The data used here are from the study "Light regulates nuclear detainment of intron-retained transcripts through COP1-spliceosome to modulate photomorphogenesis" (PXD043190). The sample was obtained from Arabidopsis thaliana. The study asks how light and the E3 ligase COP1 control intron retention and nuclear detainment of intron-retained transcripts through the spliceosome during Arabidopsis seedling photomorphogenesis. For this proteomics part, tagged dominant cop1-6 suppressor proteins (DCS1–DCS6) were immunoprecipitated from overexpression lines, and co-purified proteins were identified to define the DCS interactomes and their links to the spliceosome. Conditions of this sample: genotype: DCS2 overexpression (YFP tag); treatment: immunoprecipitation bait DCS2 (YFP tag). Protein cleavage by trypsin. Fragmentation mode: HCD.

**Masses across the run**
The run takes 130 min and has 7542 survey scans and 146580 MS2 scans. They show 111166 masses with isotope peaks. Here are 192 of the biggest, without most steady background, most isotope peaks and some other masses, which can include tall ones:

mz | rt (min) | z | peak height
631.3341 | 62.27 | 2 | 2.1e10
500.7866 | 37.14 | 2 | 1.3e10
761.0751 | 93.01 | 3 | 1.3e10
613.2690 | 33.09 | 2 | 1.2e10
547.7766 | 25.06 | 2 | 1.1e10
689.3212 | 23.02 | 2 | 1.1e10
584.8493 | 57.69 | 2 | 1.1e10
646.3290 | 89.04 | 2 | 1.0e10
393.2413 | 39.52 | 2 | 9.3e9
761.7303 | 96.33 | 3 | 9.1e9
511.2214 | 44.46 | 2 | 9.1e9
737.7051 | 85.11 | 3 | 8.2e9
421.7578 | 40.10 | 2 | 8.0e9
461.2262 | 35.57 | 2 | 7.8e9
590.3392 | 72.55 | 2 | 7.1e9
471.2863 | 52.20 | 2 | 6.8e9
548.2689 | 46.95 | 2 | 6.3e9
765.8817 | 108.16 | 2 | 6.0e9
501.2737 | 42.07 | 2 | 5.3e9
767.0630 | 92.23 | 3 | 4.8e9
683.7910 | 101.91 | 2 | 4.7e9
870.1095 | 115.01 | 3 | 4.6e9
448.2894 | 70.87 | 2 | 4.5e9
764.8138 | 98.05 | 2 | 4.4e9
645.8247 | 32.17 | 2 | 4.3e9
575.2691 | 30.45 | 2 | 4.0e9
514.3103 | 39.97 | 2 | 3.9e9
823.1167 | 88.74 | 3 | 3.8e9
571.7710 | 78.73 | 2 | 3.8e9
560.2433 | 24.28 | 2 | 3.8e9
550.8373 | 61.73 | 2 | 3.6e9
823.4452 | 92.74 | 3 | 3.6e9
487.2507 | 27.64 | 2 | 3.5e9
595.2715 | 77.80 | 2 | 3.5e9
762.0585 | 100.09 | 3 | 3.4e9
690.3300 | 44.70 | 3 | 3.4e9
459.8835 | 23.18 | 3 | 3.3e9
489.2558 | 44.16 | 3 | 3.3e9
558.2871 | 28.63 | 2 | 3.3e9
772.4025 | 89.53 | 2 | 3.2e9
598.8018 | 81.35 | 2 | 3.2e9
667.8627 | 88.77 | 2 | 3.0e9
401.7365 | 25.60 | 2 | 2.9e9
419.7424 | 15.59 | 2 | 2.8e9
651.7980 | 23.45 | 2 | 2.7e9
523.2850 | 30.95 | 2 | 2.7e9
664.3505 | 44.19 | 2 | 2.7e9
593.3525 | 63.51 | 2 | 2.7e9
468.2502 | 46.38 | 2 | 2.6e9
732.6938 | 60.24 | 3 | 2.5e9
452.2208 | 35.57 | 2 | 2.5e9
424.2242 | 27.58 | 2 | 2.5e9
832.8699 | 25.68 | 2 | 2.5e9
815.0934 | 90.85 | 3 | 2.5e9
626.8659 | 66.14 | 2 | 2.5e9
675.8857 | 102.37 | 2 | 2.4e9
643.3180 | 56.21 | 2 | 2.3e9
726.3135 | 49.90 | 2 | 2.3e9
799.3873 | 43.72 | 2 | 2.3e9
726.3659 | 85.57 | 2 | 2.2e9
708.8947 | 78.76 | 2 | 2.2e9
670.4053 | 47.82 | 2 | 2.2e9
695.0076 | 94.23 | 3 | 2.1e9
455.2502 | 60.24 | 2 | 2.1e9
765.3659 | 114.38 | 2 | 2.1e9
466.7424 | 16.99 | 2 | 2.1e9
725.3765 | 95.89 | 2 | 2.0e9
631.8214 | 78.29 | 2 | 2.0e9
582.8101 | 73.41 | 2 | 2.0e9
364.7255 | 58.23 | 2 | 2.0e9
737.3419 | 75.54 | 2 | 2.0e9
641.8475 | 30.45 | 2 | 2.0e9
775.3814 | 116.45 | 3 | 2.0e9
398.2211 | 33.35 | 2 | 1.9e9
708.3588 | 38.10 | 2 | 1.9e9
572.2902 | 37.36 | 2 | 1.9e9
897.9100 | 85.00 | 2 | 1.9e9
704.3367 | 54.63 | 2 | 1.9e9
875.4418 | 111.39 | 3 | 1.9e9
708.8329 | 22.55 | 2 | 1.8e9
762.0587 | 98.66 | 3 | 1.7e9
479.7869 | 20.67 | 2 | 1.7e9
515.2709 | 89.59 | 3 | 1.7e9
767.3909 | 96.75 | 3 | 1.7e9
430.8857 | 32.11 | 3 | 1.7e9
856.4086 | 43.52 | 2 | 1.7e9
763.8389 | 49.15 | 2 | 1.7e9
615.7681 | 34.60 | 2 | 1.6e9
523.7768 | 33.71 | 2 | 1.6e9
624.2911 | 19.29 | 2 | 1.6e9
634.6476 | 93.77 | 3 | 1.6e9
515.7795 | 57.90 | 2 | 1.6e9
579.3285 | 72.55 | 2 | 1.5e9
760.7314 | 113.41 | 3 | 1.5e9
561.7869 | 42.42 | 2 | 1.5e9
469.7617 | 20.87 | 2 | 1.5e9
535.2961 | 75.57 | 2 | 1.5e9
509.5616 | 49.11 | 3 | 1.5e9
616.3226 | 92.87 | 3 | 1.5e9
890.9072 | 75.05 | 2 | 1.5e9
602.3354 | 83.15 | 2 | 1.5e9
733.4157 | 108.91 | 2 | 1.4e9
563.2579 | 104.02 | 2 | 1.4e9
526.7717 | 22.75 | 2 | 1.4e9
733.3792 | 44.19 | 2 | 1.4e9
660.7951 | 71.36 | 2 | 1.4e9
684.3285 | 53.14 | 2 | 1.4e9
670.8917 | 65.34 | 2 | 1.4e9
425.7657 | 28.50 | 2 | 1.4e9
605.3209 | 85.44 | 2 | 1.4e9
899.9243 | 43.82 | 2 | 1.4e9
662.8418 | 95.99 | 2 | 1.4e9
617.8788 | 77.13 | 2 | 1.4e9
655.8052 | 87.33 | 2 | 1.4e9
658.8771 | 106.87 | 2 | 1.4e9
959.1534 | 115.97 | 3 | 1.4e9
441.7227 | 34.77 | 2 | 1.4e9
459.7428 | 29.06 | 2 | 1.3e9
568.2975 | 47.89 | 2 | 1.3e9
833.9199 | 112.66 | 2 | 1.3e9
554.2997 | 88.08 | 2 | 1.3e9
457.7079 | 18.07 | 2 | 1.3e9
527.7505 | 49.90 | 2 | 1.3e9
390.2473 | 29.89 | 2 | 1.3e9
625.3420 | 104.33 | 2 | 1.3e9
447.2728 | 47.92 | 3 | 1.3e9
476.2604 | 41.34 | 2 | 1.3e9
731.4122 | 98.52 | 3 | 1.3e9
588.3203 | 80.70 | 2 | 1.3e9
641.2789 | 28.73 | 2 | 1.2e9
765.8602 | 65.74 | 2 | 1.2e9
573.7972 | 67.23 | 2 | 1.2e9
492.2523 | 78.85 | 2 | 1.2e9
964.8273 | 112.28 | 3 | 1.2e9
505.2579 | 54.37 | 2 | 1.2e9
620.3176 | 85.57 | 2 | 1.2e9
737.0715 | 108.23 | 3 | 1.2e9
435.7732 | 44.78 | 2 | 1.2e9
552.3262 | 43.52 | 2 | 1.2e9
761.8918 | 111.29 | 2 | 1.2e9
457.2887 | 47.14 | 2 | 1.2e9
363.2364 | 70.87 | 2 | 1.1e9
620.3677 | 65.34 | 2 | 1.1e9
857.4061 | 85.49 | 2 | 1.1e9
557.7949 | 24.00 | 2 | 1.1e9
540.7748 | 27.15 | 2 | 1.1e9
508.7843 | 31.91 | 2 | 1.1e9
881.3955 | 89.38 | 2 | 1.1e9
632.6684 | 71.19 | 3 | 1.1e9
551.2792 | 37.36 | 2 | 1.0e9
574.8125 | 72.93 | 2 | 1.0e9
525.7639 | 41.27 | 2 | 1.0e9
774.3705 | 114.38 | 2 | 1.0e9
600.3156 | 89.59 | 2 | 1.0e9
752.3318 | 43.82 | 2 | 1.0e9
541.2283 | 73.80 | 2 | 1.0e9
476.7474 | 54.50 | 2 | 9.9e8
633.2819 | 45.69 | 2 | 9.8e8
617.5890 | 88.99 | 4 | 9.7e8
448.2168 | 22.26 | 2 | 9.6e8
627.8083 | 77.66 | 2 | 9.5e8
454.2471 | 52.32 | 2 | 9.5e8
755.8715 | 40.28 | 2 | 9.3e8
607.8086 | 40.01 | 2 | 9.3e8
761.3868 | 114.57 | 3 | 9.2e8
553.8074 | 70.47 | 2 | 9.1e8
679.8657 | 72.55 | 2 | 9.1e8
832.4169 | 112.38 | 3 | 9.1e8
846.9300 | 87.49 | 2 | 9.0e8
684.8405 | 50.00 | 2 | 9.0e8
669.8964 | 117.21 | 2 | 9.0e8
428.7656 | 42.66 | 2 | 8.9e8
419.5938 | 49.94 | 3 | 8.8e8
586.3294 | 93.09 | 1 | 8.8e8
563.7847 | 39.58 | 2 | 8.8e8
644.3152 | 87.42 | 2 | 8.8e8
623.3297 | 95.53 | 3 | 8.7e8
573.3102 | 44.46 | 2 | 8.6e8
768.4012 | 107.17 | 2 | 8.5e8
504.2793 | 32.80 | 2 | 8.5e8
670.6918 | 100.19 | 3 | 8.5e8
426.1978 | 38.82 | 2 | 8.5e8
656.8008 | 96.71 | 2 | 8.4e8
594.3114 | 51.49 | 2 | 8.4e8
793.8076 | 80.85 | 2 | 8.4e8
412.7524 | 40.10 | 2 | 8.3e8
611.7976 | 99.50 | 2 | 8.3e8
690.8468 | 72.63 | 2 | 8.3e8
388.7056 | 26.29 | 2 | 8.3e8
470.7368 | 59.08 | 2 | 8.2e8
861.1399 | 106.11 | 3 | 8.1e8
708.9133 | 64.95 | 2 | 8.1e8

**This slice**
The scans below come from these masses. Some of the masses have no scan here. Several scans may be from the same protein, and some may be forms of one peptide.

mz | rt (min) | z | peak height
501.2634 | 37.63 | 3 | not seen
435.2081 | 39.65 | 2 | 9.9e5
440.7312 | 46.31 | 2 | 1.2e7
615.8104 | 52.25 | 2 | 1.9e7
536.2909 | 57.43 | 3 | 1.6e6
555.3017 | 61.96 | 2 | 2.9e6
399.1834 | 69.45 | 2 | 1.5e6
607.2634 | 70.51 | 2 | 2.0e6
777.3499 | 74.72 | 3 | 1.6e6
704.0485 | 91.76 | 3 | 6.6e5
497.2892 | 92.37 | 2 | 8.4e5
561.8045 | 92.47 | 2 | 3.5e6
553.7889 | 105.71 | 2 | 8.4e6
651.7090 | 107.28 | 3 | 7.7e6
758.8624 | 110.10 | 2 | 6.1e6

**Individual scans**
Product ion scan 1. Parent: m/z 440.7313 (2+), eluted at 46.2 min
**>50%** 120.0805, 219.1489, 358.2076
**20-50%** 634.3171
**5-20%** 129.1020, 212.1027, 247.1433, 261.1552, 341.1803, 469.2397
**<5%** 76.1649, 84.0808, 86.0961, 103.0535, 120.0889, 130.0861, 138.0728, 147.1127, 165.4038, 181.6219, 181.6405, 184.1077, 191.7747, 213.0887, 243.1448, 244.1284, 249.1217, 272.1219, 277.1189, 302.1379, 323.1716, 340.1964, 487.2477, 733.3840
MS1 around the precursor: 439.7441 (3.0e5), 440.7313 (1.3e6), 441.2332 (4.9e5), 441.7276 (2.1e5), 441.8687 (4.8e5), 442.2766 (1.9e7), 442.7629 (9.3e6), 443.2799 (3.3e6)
Labelled peaks:
y1 +K 147.1127
y2 +N 261.1552
y3 +P 358.2076
y4 +E 487.2477
y4²⁺ 244.1284
y5 +F 634.3171
y6 +V 733.3840
b2 +FV 247.1433
y1-H2O 129.1020
y1-NH3 130.0861
y2-H2O 243.1448
y3-H2O 340.1964
y3-NH3 341.1803
y4-H2O 469.2397
a2 219.1489
PN-CO internal 184.1077
PN internal 212.1027
FE-CO internal 249.1217
FE internal 277.1189
immonium K-NH3 84.0808
immonium F 120.0805
Call: FVFEPNK
Match confidence: 0.99
Next best: n/a
Protein: Bifunctional dTDP-4-dehydrorhamnose 3,5-epimerase/dTDP-4-dehydrorhamnose reductase (NRS/ER, Q9LQ04)

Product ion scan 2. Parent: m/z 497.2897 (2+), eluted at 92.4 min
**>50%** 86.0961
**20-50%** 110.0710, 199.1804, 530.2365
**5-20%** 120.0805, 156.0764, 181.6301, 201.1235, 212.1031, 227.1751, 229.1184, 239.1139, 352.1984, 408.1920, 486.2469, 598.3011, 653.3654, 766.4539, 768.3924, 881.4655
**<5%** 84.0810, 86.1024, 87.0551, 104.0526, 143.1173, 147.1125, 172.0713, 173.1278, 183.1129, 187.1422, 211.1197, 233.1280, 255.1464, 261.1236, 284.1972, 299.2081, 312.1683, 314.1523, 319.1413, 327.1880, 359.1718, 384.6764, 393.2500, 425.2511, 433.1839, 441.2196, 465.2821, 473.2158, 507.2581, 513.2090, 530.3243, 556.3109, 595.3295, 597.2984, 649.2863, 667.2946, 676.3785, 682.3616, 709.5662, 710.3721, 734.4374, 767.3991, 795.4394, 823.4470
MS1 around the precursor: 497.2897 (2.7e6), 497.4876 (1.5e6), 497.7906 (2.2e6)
Labelled peaks:
y1 +H 156.0764
y2 +V 255.1464
y3 +G 312.1683
y4 +L 425.2511
y6 +GD 597.2984
y7 +L 710.3721
y8 +G 767.3991
b2 +IL 227.1751
b3 +G 284.1972
a2 199.1804
DL-CO internal 201.1235
DL internal 229.1184
immonium L/I 86.0961
immonium H 110.0710
Call: ILGLGDLGVH
Match confidence: 0.80
Next best: n/a
Protein: NAD-dependent malic enzyme 1, mitochondrial (NAD-ME1, Q9SIU0), if the peptide is right

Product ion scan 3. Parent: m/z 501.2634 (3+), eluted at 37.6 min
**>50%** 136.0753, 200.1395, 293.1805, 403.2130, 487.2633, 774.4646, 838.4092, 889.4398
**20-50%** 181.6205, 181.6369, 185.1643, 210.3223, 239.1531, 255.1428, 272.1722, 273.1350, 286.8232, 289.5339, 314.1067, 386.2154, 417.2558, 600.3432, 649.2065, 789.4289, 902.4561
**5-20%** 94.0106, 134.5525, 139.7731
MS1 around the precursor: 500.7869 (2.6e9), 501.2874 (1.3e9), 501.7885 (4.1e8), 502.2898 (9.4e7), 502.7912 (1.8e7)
Labelled peaks:
y2 +PR 272.1722
y3 +N 386.2154
y4 +T 487.2633
y5 +L 600.3432
y8 +SSD 889.4398
b3 +VRM(ox) 403.2130
y2-NH3 255.1428
b2-NH3 239.1531
Call: VRM(ox)PISSDLTNPR
Match confidence: 0.99
Next best: n/a
Protein: Bifunctional dTDP-4-dehydrorhamnose 3,5-epimerase/dTDP-4-dehydrorhamnose reductase (NRS/ER, Q9LQ04)

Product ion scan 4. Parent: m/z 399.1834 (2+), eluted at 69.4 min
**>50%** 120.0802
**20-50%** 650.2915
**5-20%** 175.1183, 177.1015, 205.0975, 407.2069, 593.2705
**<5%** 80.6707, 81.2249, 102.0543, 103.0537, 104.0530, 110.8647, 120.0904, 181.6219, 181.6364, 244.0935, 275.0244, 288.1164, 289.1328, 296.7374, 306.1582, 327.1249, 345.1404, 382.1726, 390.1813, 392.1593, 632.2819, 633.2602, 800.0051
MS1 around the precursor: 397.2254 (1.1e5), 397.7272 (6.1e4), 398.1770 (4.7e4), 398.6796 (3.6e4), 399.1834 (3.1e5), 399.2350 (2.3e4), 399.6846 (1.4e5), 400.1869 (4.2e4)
Labelled peaks: no assignments
Call: none found

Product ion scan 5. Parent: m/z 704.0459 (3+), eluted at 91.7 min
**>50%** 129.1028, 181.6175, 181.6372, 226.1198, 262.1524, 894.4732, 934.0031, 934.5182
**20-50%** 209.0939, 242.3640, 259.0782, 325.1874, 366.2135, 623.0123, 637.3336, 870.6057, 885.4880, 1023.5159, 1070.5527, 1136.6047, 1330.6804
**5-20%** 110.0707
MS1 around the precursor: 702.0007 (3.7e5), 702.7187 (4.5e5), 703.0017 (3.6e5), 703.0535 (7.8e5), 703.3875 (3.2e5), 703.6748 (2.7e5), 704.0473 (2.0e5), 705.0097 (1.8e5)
Labelled peaks:
y2 +SR 262.1524
y5 +FID 637.3336
y8 +GVT 894.4732
y9 +E 1023.5159
y10 +L 1136.6047
y12 +GH 1330.6804
y17²⁺ 885.4880
y18³⁺ +P 623.0123
b2-H2O 226.1198
PAGV internal 325.1874
immonium H 110.0707
Call: DKPAGVLVGHLEGVTFIDSR
Match confidence: 0.90
Next best: n/a
Protein: LEC14B homolog (T4I9.10, Q9ZT99)

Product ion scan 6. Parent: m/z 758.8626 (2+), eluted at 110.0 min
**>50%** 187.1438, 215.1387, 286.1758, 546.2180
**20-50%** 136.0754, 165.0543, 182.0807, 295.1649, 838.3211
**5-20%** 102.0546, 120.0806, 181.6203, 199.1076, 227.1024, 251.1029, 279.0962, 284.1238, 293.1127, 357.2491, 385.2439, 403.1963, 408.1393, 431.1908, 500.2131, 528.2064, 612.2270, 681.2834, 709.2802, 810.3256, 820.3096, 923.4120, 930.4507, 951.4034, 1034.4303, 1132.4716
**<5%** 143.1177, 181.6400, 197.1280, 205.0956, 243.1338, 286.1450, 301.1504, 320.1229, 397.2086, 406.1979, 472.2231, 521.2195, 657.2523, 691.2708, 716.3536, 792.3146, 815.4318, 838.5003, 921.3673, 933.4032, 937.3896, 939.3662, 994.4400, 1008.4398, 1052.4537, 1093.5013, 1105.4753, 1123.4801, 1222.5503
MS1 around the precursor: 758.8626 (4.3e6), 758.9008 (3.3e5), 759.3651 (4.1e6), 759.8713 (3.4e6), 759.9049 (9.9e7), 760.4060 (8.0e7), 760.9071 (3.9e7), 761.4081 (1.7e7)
Labelled peaks:
y1 +Y 182.0807
y2 +L 295.1649
y9 1132.4716
b2 +TI 215.1387
b3 +A 286.1758
b4 +V 385.2439
b8 815.4318
b9 +D 930.4507
b10 +Y 1093.5013
b11 +E 1222.5503
y3-H2O 406.1979
b2-H2O 197.1280
a2 187.1438
a4 357.2491
PE-CO internal 199.1076
GF internal 205.0956
PE internal 227.1024
EL internal 243.1338
DY-CO internal 251.1029
DY internal 279.0962
PEG internal 284.1238
YE internal 293.1127
GFD internal 320.1229
AVPE internal 397.2086
DYE internal 408.1393
PEGF internal 431.1908
DYEL internal 521.2195
PEGFD internal 546.2180
PEGFDY internal 709.2802
immonium E 102.0546
immonium F 120.0806
immonium Y 136.0754
Call: TIAVPEGFDYELY
Match confidence: 0.99
Next best: n/a
Protein: UDP-arabinopyranose mutase 1 (RGP1, Q9SRT9)

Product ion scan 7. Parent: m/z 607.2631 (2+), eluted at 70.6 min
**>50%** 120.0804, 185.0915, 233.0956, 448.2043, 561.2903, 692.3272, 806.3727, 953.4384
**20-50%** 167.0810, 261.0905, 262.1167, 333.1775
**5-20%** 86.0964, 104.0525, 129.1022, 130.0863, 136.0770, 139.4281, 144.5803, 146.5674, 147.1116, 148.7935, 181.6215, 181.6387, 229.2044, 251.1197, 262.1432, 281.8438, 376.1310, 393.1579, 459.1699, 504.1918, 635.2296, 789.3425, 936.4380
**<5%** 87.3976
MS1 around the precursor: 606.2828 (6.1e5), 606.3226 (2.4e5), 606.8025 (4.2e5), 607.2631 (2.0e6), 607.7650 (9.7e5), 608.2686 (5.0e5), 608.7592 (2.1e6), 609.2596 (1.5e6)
Labelled peaks:
y1 +K 147.1116
y2 +D 262.1432
y3 +A 333.1775
y4 +D 448.2043
y5 +I 561.2903
y6 +M 692.3272
y7 +N 806.3727
y8 +F 953.4384
b2 +EM 261.0905
y1-H2O 129.1022
y1-NH3 130.0863
y7-NH3 789.3425
b4-H2O 504.1918
b5-H2O 635.2296
a2 233.0956
FN internal 262.1167
MFN internal 393.1579
immonium L/I 86.0964
immonium M 104.0525
immonium F 120.0804
Call: EMFNMIDADK
Match confidence: 0.99
Next best: n/a
Protein: Calcium-dependent protein kinase 1 (CPK1, Q06850)

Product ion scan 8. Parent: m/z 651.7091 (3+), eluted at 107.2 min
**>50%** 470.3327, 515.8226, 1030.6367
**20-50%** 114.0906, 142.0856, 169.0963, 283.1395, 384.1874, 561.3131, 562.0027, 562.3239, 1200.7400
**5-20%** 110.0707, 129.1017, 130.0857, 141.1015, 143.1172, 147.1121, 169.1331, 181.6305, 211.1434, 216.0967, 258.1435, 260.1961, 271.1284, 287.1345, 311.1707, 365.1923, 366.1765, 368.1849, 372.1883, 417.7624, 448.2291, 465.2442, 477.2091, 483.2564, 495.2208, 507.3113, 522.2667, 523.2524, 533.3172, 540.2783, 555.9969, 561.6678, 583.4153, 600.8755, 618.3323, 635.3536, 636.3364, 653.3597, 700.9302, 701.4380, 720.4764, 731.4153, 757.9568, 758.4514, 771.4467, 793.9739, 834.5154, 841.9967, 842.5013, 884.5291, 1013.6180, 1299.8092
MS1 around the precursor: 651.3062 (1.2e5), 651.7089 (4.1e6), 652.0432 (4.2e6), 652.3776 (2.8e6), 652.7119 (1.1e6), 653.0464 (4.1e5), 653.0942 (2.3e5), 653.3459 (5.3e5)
Labelled peaks:
y1 +K 147.1121
y2 +L 260.1961
y4 +PL 470.3327
y5 +I 583.4153
y6 +H 720.4764
y7 +N 834.5154
y7²⁺ 417.7624
y9 +PV 1030.6367
y9²⁺ 515.8226
y11 +GI 1200.7400
y11²⁺ 600.8755
y12 +V 1299.8092
y13²⁺ +T 700.9302
y14²⁺ +N 757.9568
y16²⁺ +PA 841.9967
y16³⁺ 561.6678
b1 +(ac)-V 142.0856
b2 +E 271.1284
y1-H2O 129.1017
y1-NH3 130.0857
y9-NH3 1013.6180
y9-NH3²⁺ 507.3113
a1 114.0906
PA-CO internal 141.1015
PA internal 169.0963
IP internal 211.1434
NT internal 216.0967
TVG internal 258.1435
PAN internal 283.1395
ANT internal 287.1345
PVN internal 311.1707
NHI internal 365.1923
NTVG internal 372.1883
PANT internal 384.1874
PVNH internal 448.2291
PANTV internal 483.2564
PANTVG internal 540.2783
PVNHI internal 561.3131
immonium H 110.0707
y13²⁺ 13C 701.4380
y14²⁺ 13C 758.4514
y16²⁺ 13C 842.5013
Call: (ac)-VEPANTVGIPVNHIPLLK
Match confidence: 0.99
Next best: n/a
Protein: UDP-arabinopyranose mutase 1 (RGP1, Q9SRT9)

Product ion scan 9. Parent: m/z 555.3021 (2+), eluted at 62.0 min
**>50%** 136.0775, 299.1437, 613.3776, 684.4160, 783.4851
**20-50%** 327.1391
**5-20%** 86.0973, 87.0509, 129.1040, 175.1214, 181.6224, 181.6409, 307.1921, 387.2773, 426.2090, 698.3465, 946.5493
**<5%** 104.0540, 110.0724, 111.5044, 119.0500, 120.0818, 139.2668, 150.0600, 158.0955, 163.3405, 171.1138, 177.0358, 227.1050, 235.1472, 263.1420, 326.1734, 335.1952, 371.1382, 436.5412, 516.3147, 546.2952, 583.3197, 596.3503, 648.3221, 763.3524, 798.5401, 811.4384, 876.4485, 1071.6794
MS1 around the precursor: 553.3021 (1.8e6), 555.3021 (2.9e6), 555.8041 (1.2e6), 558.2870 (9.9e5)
Labelled peaks:
y1 +R 175.1214
y3 +VL 387.2773
y5 +PE 613.3776
y5²⁺ 307.1921
y6 +A 684.4160
y7 +V 783.4851
y8 +Y 946.5493
b2 +YY 327.1391
b3 +V 426.2090
y1-NH3 158.0955
y5-NH3 596.3503
a2 299.1437
VA internal 171.1138
PE internal 227.1050
YV-CO internal 235.1472
YV internal 263.1420
PEV internal 326.1734
immonium L/I 86.0973
immonium Y 136.0775
Call: YYVAPEVLR
Match confidence: 0.99
Next best: n/a
Protein: Calcium-dependent protein kinase 1 (CPK1, Q06850) (or a close relative)

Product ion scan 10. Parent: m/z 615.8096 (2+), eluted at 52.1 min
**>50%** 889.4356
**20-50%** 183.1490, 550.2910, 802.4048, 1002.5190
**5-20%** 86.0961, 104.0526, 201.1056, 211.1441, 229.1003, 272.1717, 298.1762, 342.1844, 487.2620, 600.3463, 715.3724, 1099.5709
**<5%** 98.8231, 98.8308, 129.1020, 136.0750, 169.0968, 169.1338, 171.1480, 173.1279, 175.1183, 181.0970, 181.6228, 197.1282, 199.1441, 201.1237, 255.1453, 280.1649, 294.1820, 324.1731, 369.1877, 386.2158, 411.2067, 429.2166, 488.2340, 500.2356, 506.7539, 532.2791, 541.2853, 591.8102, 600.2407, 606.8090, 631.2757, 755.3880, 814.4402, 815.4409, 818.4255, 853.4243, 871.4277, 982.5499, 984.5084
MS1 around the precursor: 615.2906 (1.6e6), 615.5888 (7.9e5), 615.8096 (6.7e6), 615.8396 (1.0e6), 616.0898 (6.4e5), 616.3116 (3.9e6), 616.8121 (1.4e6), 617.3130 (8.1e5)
Relative to scan 3, this peptide measures about 271.16 Da lighter. The peaks in common include that scan's y2, y3, y4, y5 and y8.
Labelled peaks:
y1 +R 175.1183
y2 +P 272.1717
y3 +N 386.2158
y4 +T 487.2620
y5 +L 600.3463
y6 +D 715.3724
y7 +S 802.4048
y8 +S 889.4356
y9 +I 1002.5190
y10 +P 1099.5709
y10²⁺ 550.2910
b2 +MP 229.1003
b3 +I 342.1844
b4 +S 429.2166
b6 +SD 631.2757
y2-NH3 255.1453
y3-NH3 369.1877
y8-H2O 871.4277
y9-H2O 984.5084
y10-H2O²⁺ 541.2853
b3-H2O 324.1731
b4-H2O 411.2067
a2 201.1056
precursor-H2O²⁺ 606.8090
IS-CO internal 173.1279
PI-CO internal 183.1490
IS internal 201.1237
PI internal 211.1441
PIS-H2O internal 280.1649
PIS internal 298.1762
PISSD internal 500.2356
immonium L/I 86.0961
immonium M 104.0526
Call: MPISSDLTNPR
Match confidence: 0.99
Next best: n/a
Protein: Bifunctional dTDP-4-dehydrorhamnose 3,5-epimerase/dTDP-4-dehydrorhamnose reductase (NRS/ER, Q9LQ04)

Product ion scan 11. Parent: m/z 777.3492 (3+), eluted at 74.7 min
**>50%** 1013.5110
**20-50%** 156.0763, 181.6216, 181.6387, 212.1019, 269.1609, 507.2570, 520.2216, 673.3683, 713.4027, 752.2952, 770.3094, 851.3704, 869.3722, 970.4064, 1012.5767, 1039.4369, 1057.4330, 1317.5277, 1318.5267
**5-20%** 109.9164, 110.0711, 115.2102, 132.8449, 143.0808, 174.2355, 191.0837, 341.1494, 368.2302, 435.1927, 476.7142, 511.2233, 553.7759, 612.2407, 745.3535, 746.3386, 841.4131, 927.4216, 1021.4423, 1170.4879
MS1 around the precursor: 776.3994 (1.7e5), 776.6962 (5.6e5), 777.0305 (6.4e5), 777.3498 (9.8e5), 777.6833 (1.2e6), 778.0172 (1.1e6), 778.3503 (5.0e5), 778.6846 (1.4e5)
Labelled peaks:
y1 +H 156.0763
y2 +L 269.1609
y3 +V 368.2302
y6 +GTF 673.3683
y9 +PNE 1013.5110
y9²⁺ 507.2570
b6 612.2407
b8 +GT 770.3094
b9 +V 869.3722
b9²⁺ 435.1927
b13 1317.5277
b8-H2O 752.2952
b9-H2O 851.3704
b10-H2O²⁺ 476.7142
b11-H2O 1039.4369
b11-H2O²⁺ 520.2216
b12-H2O 1170.4879
PN internal 212.1019
immonium H 110.0711
b13 13C 1318.5267
Call: DGSSHQGTVTSMEPNEGTFVLH
Match confidence: 0.90
Next best: n/a
Protein: Signal recognition particle receptor subunit beta (C24_LOCUS21274, A0A5S9Y1P0)

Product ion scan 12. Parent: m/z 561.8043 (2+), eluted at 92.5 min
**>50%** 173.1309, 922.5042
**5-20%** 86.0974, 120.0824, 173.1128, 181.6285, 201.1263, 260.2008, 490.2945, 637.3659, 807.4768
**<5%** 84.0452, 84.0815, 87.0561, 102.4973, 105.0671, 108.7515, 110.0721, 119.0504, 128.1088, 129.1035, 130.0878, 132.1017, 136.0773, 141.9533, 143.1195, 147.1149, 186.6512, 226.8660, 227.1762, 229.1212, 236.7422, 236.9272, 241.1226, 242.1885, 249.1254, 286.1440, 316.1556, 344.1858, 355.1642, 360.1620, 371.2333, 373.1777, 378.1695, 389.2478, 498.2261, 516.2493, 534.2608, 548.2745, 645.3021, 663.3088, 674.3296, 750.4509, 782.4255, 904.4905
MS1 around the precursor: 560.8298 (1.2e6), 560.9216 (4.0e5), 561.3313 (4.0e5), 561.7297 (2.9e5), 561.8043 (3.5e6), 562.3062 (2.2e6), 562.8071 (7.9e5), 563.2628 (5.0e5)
Labelled peaks:
y1 +K 147.1149
y2 +L 260.2008
y3 +E 389.2478
y4 +T 490.2945
y5 +F 637.3659
y6 +L 750.4509
y7 +G 807.4768
y8 +D 922.5042
b2 +SI 201.1263
b3 +D 316.1556
b4 +G 373.1777
y1-H2O 129.1035
y1-NH3 130.0878
y2-H2O 242.1885
y3-H2O 371.2333
y8-H2O 904.4905
b4-H2O 355.1642
a2 173.1309
ID internal 229.1212
FT internal 249.1254
IDG internal 286.1440
TEL internal 344.1858
FTE-H2O internal 360.1620
FTE internal 378.1695
immonium E-H2O 84.0452
immonium K-NH3 84.0815
immonium L/I 86.0974
immonium F 120.0824
Call: SIDGLFTELK
Match confidence: 0.99
Next best: n/a
Protein: Protein REDUCED CHLOROPLAST COVERAGE 3 (REC3, F4HZK4)

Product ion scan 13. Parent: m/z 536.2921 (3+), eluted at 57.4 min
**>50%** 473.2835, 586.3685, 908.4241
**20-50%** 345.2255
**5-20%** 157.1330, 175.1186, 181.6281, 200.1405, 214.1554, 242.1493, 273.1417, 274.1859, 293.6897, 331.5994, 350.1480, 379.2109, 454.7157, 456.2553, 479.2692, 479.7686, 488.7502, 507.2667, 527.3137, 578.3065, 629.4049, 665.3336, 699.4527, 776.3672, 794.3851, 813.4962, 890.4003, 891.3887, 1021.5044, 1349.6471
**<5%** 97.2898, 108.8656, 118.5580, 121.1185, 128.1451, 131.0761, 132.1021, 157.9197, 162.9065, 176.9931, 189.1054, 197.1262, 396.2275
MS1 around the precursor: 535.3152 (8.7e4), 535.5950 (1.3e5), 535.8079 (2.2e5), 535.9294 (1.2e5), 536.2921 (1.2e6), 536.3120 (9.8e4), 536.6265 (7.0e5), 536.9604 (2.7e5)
Labelled peaks:
y1 +R 175.1186
y2 +V 274.1859
y3 +A 345.2255
y4 +Q 473.2835
y5 +L 586.3685
y5²⁺ 293.6897
y6 +I 699.4527
y7 +N 813.4962
b3 +ALG 242.1493
b4 +H 379.2109
b5 +Q 507.2667
b6 +A 578.3065
b7 +S 665.3336
b8 +E 794.3851
b9 +N 908.4241
b9²⁺ 454.7157
b10 +I 1021.5044
y4-NH3 456.2553
b8-H2O 776.3672
b9-H2O 890.4003
b9-NH3 891.3887
a2 157.1330
a3 214.1554
Call: ALGHQASENILQAVR
Match confidence: 0.99
Next best: n/a
Protein: Apyrase 1 (APY1, Q9SQG2)

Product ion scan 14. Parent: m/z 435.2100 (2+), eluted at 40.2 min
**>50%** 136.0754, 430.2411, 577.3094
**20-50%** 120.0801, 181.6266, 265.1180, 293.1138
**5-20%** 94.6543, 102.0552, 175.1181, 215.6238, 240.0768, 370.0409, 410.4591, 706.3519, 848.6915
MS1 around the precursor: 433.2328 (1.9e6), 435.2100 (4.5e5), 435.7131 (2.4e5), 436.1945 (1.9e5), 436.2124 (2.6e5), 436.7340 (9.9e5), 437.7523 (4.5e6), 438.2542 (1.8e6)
Labelled peaks:
y1 +R 175.1181
y4 +PTG 430.2411
y4²⁺ 215.6238
y5 +F 577.3094
y6 +E 706.3519
b2 +YE 293.1138
a2 265.1180
immonium E 102.0552
immonium F 120.0801
immonium Y 136.0754
Call: YEFPTGR
Match confidence: 0.98
Next best: n/a
Protein: Uncharacterized protein AT4g30990 (F6I18.100, O65551)

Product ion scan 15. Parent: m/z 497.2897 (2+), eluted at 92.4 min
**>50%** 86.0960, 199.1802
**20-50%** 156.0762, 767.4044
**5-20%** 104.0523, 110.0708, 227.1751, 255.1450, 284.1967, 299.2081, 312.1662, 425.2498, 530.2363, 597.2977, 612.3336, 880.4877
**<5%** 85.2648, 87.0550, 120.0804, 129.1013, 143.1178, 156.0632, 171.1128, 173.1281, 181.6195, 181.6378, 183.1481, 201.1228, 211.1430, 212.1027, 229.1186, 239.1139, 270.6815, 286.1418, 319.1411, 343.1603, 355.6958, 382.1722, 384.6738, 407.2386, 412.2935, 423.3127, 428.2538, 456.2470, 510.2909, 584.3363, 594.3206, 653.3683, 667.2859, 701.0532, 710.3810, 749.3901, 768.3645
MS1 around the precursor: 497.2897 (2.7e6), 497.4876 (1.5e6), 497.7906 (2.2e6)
Labelled peaks:
y1 +H 156.0762
y2 +V 255.1450
y3 +G 312.1662
y4 +L 425.2498
y6 +GD 597.2977
y7 +L 710.3810
y7²⁺ 355.6958
y8 +G 767.4044
y9 +L 880.4877
b2 +IL 227.1751
b3 +G 284.1967
y4-H2O 407.2386
y8-H2O 749.3901
a2 199.1802
LG-CO internal 143.1178
LG internal 171.1128
DL-CO internal 201.1228
DL internal 229.1186
LGD internal 286.1418
GLGD internal 343.1603
immonium L/I 86.0960
immonium H 110.0708
Call: ILGLGDLGVH
Match confidence: 0.99
Next best: n/a
Protein: NAD-dependent malic enzyme 1, mitochondrial (NAD-ME1, Q9SIU0)

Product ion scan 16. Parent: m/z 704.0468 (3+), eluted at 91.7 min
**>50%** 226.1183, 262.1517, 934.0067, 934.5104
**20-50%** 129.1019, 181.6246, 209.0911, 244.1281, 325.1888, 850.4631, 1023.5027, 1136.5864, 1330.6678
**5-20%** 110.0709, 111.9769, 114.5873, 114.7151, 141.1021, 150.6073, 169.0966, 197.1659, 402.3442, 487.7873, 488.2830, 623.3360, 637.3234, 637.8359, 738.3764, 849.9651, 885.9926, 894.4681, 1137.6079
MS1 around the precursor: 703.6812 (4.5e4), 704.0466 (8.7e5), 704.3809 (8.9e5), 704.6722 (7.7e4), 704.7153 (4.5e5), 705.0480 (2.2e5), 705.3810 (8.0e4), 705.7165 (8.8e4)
Same precursor as scan 5 and at about the same time. The peaks in common include scan 5's y2, y5, y8, y9, y10 and y12.
Labelled peaks:
y2 +SR 262.1517
y5 +FID 637.3234
y6 +T 738.3764
y8 +GV 894.4681
y9 +E 1023.5027
y10 +L 1136.5864
y12 +GH 1330.6678
y16²⁺ 849.9651
y18²⁺ +PA 934.0067
b2 +DK 244.1281
b2-H2O 226.1183
PA-CO internal 141.1021
PA internal 169.0966
PAGV internal 325.1888
immonium H 110.0709
y16²⁺ 13C 850.4631
y18²⁺ 13C 934.5104
Call: DKPAGVLVGHLEGVTFIDSR
Match confidence: 0.90
Next best: n/a
Protein: LEC14B homolog (T4I9.10, Q9ZT99)

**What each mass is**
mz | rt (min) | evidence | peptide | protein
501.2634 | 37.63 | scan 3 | VRM(ox)PISSDLTNPR | NRS/ER
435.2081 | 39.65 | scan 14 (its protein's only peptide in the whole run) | YEFPTGR | F6I18.100 (rests on one peptide)
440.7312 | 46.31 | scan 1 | FVFEPNK | NRS/ER
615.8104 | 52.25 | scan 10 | MPISSDLTNPR | NRS/ER
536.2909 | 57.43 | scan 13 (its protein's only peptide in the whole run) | ALGHQASENILQAVR | APY1 (rests on one peptide)
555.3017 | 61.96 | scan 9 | YYVAPEVLR | CPK1 (or a close relative)
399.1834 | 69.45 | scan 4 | not assigned | -
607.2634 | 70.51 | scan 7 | EMFNMIDADK | CPK1
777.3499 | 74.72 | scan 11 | DGSSHQGTVTSMEPNEGTFVLH | Signal recognition particle receptor subunit beta (A0A5S9Y1P0)
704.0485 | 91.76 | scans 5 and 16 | DKPAGVLVGHLEGVTFIDSR | T4I9.10
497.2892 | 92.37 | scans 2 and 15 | ILGLGDLGVH | NAD-ME1
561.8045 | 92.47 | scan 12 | SIDGLFTELK | REC3
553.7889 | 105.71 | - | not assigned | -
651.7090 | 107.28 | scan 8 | (ac)-VEPANTVGIPVNHIPLLK | RGP1
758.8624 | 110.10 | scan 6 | TIAVPEGFDYELY | RGP1

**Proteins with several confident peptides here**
- Scans 1, 3 and 10: 3 peptides of Bifunctional dTDP-4-dehydrorhamnose 3,5-epimerase/dTDP-4-dehydrorhamnose reductase (NRS/ER, Q9LQ04). These scans cover residues 166-178 and 289-295 of its 301 residues.
- Scans 6 and 8: 2 peptides of UDP-arabinopyranose mutase 1 (RGP1, Q9SRT9). These scans cover residues 2-19 and 58-70 of its 357 residues.
- Scans 7 and 9: 2 peptides of Calcium-dependent protein kinase 1 (CPK1, Q06850). These scans cover residues 316-324 and 458-467 of its 610 residues. 1 of the peptides could also come from a close relative.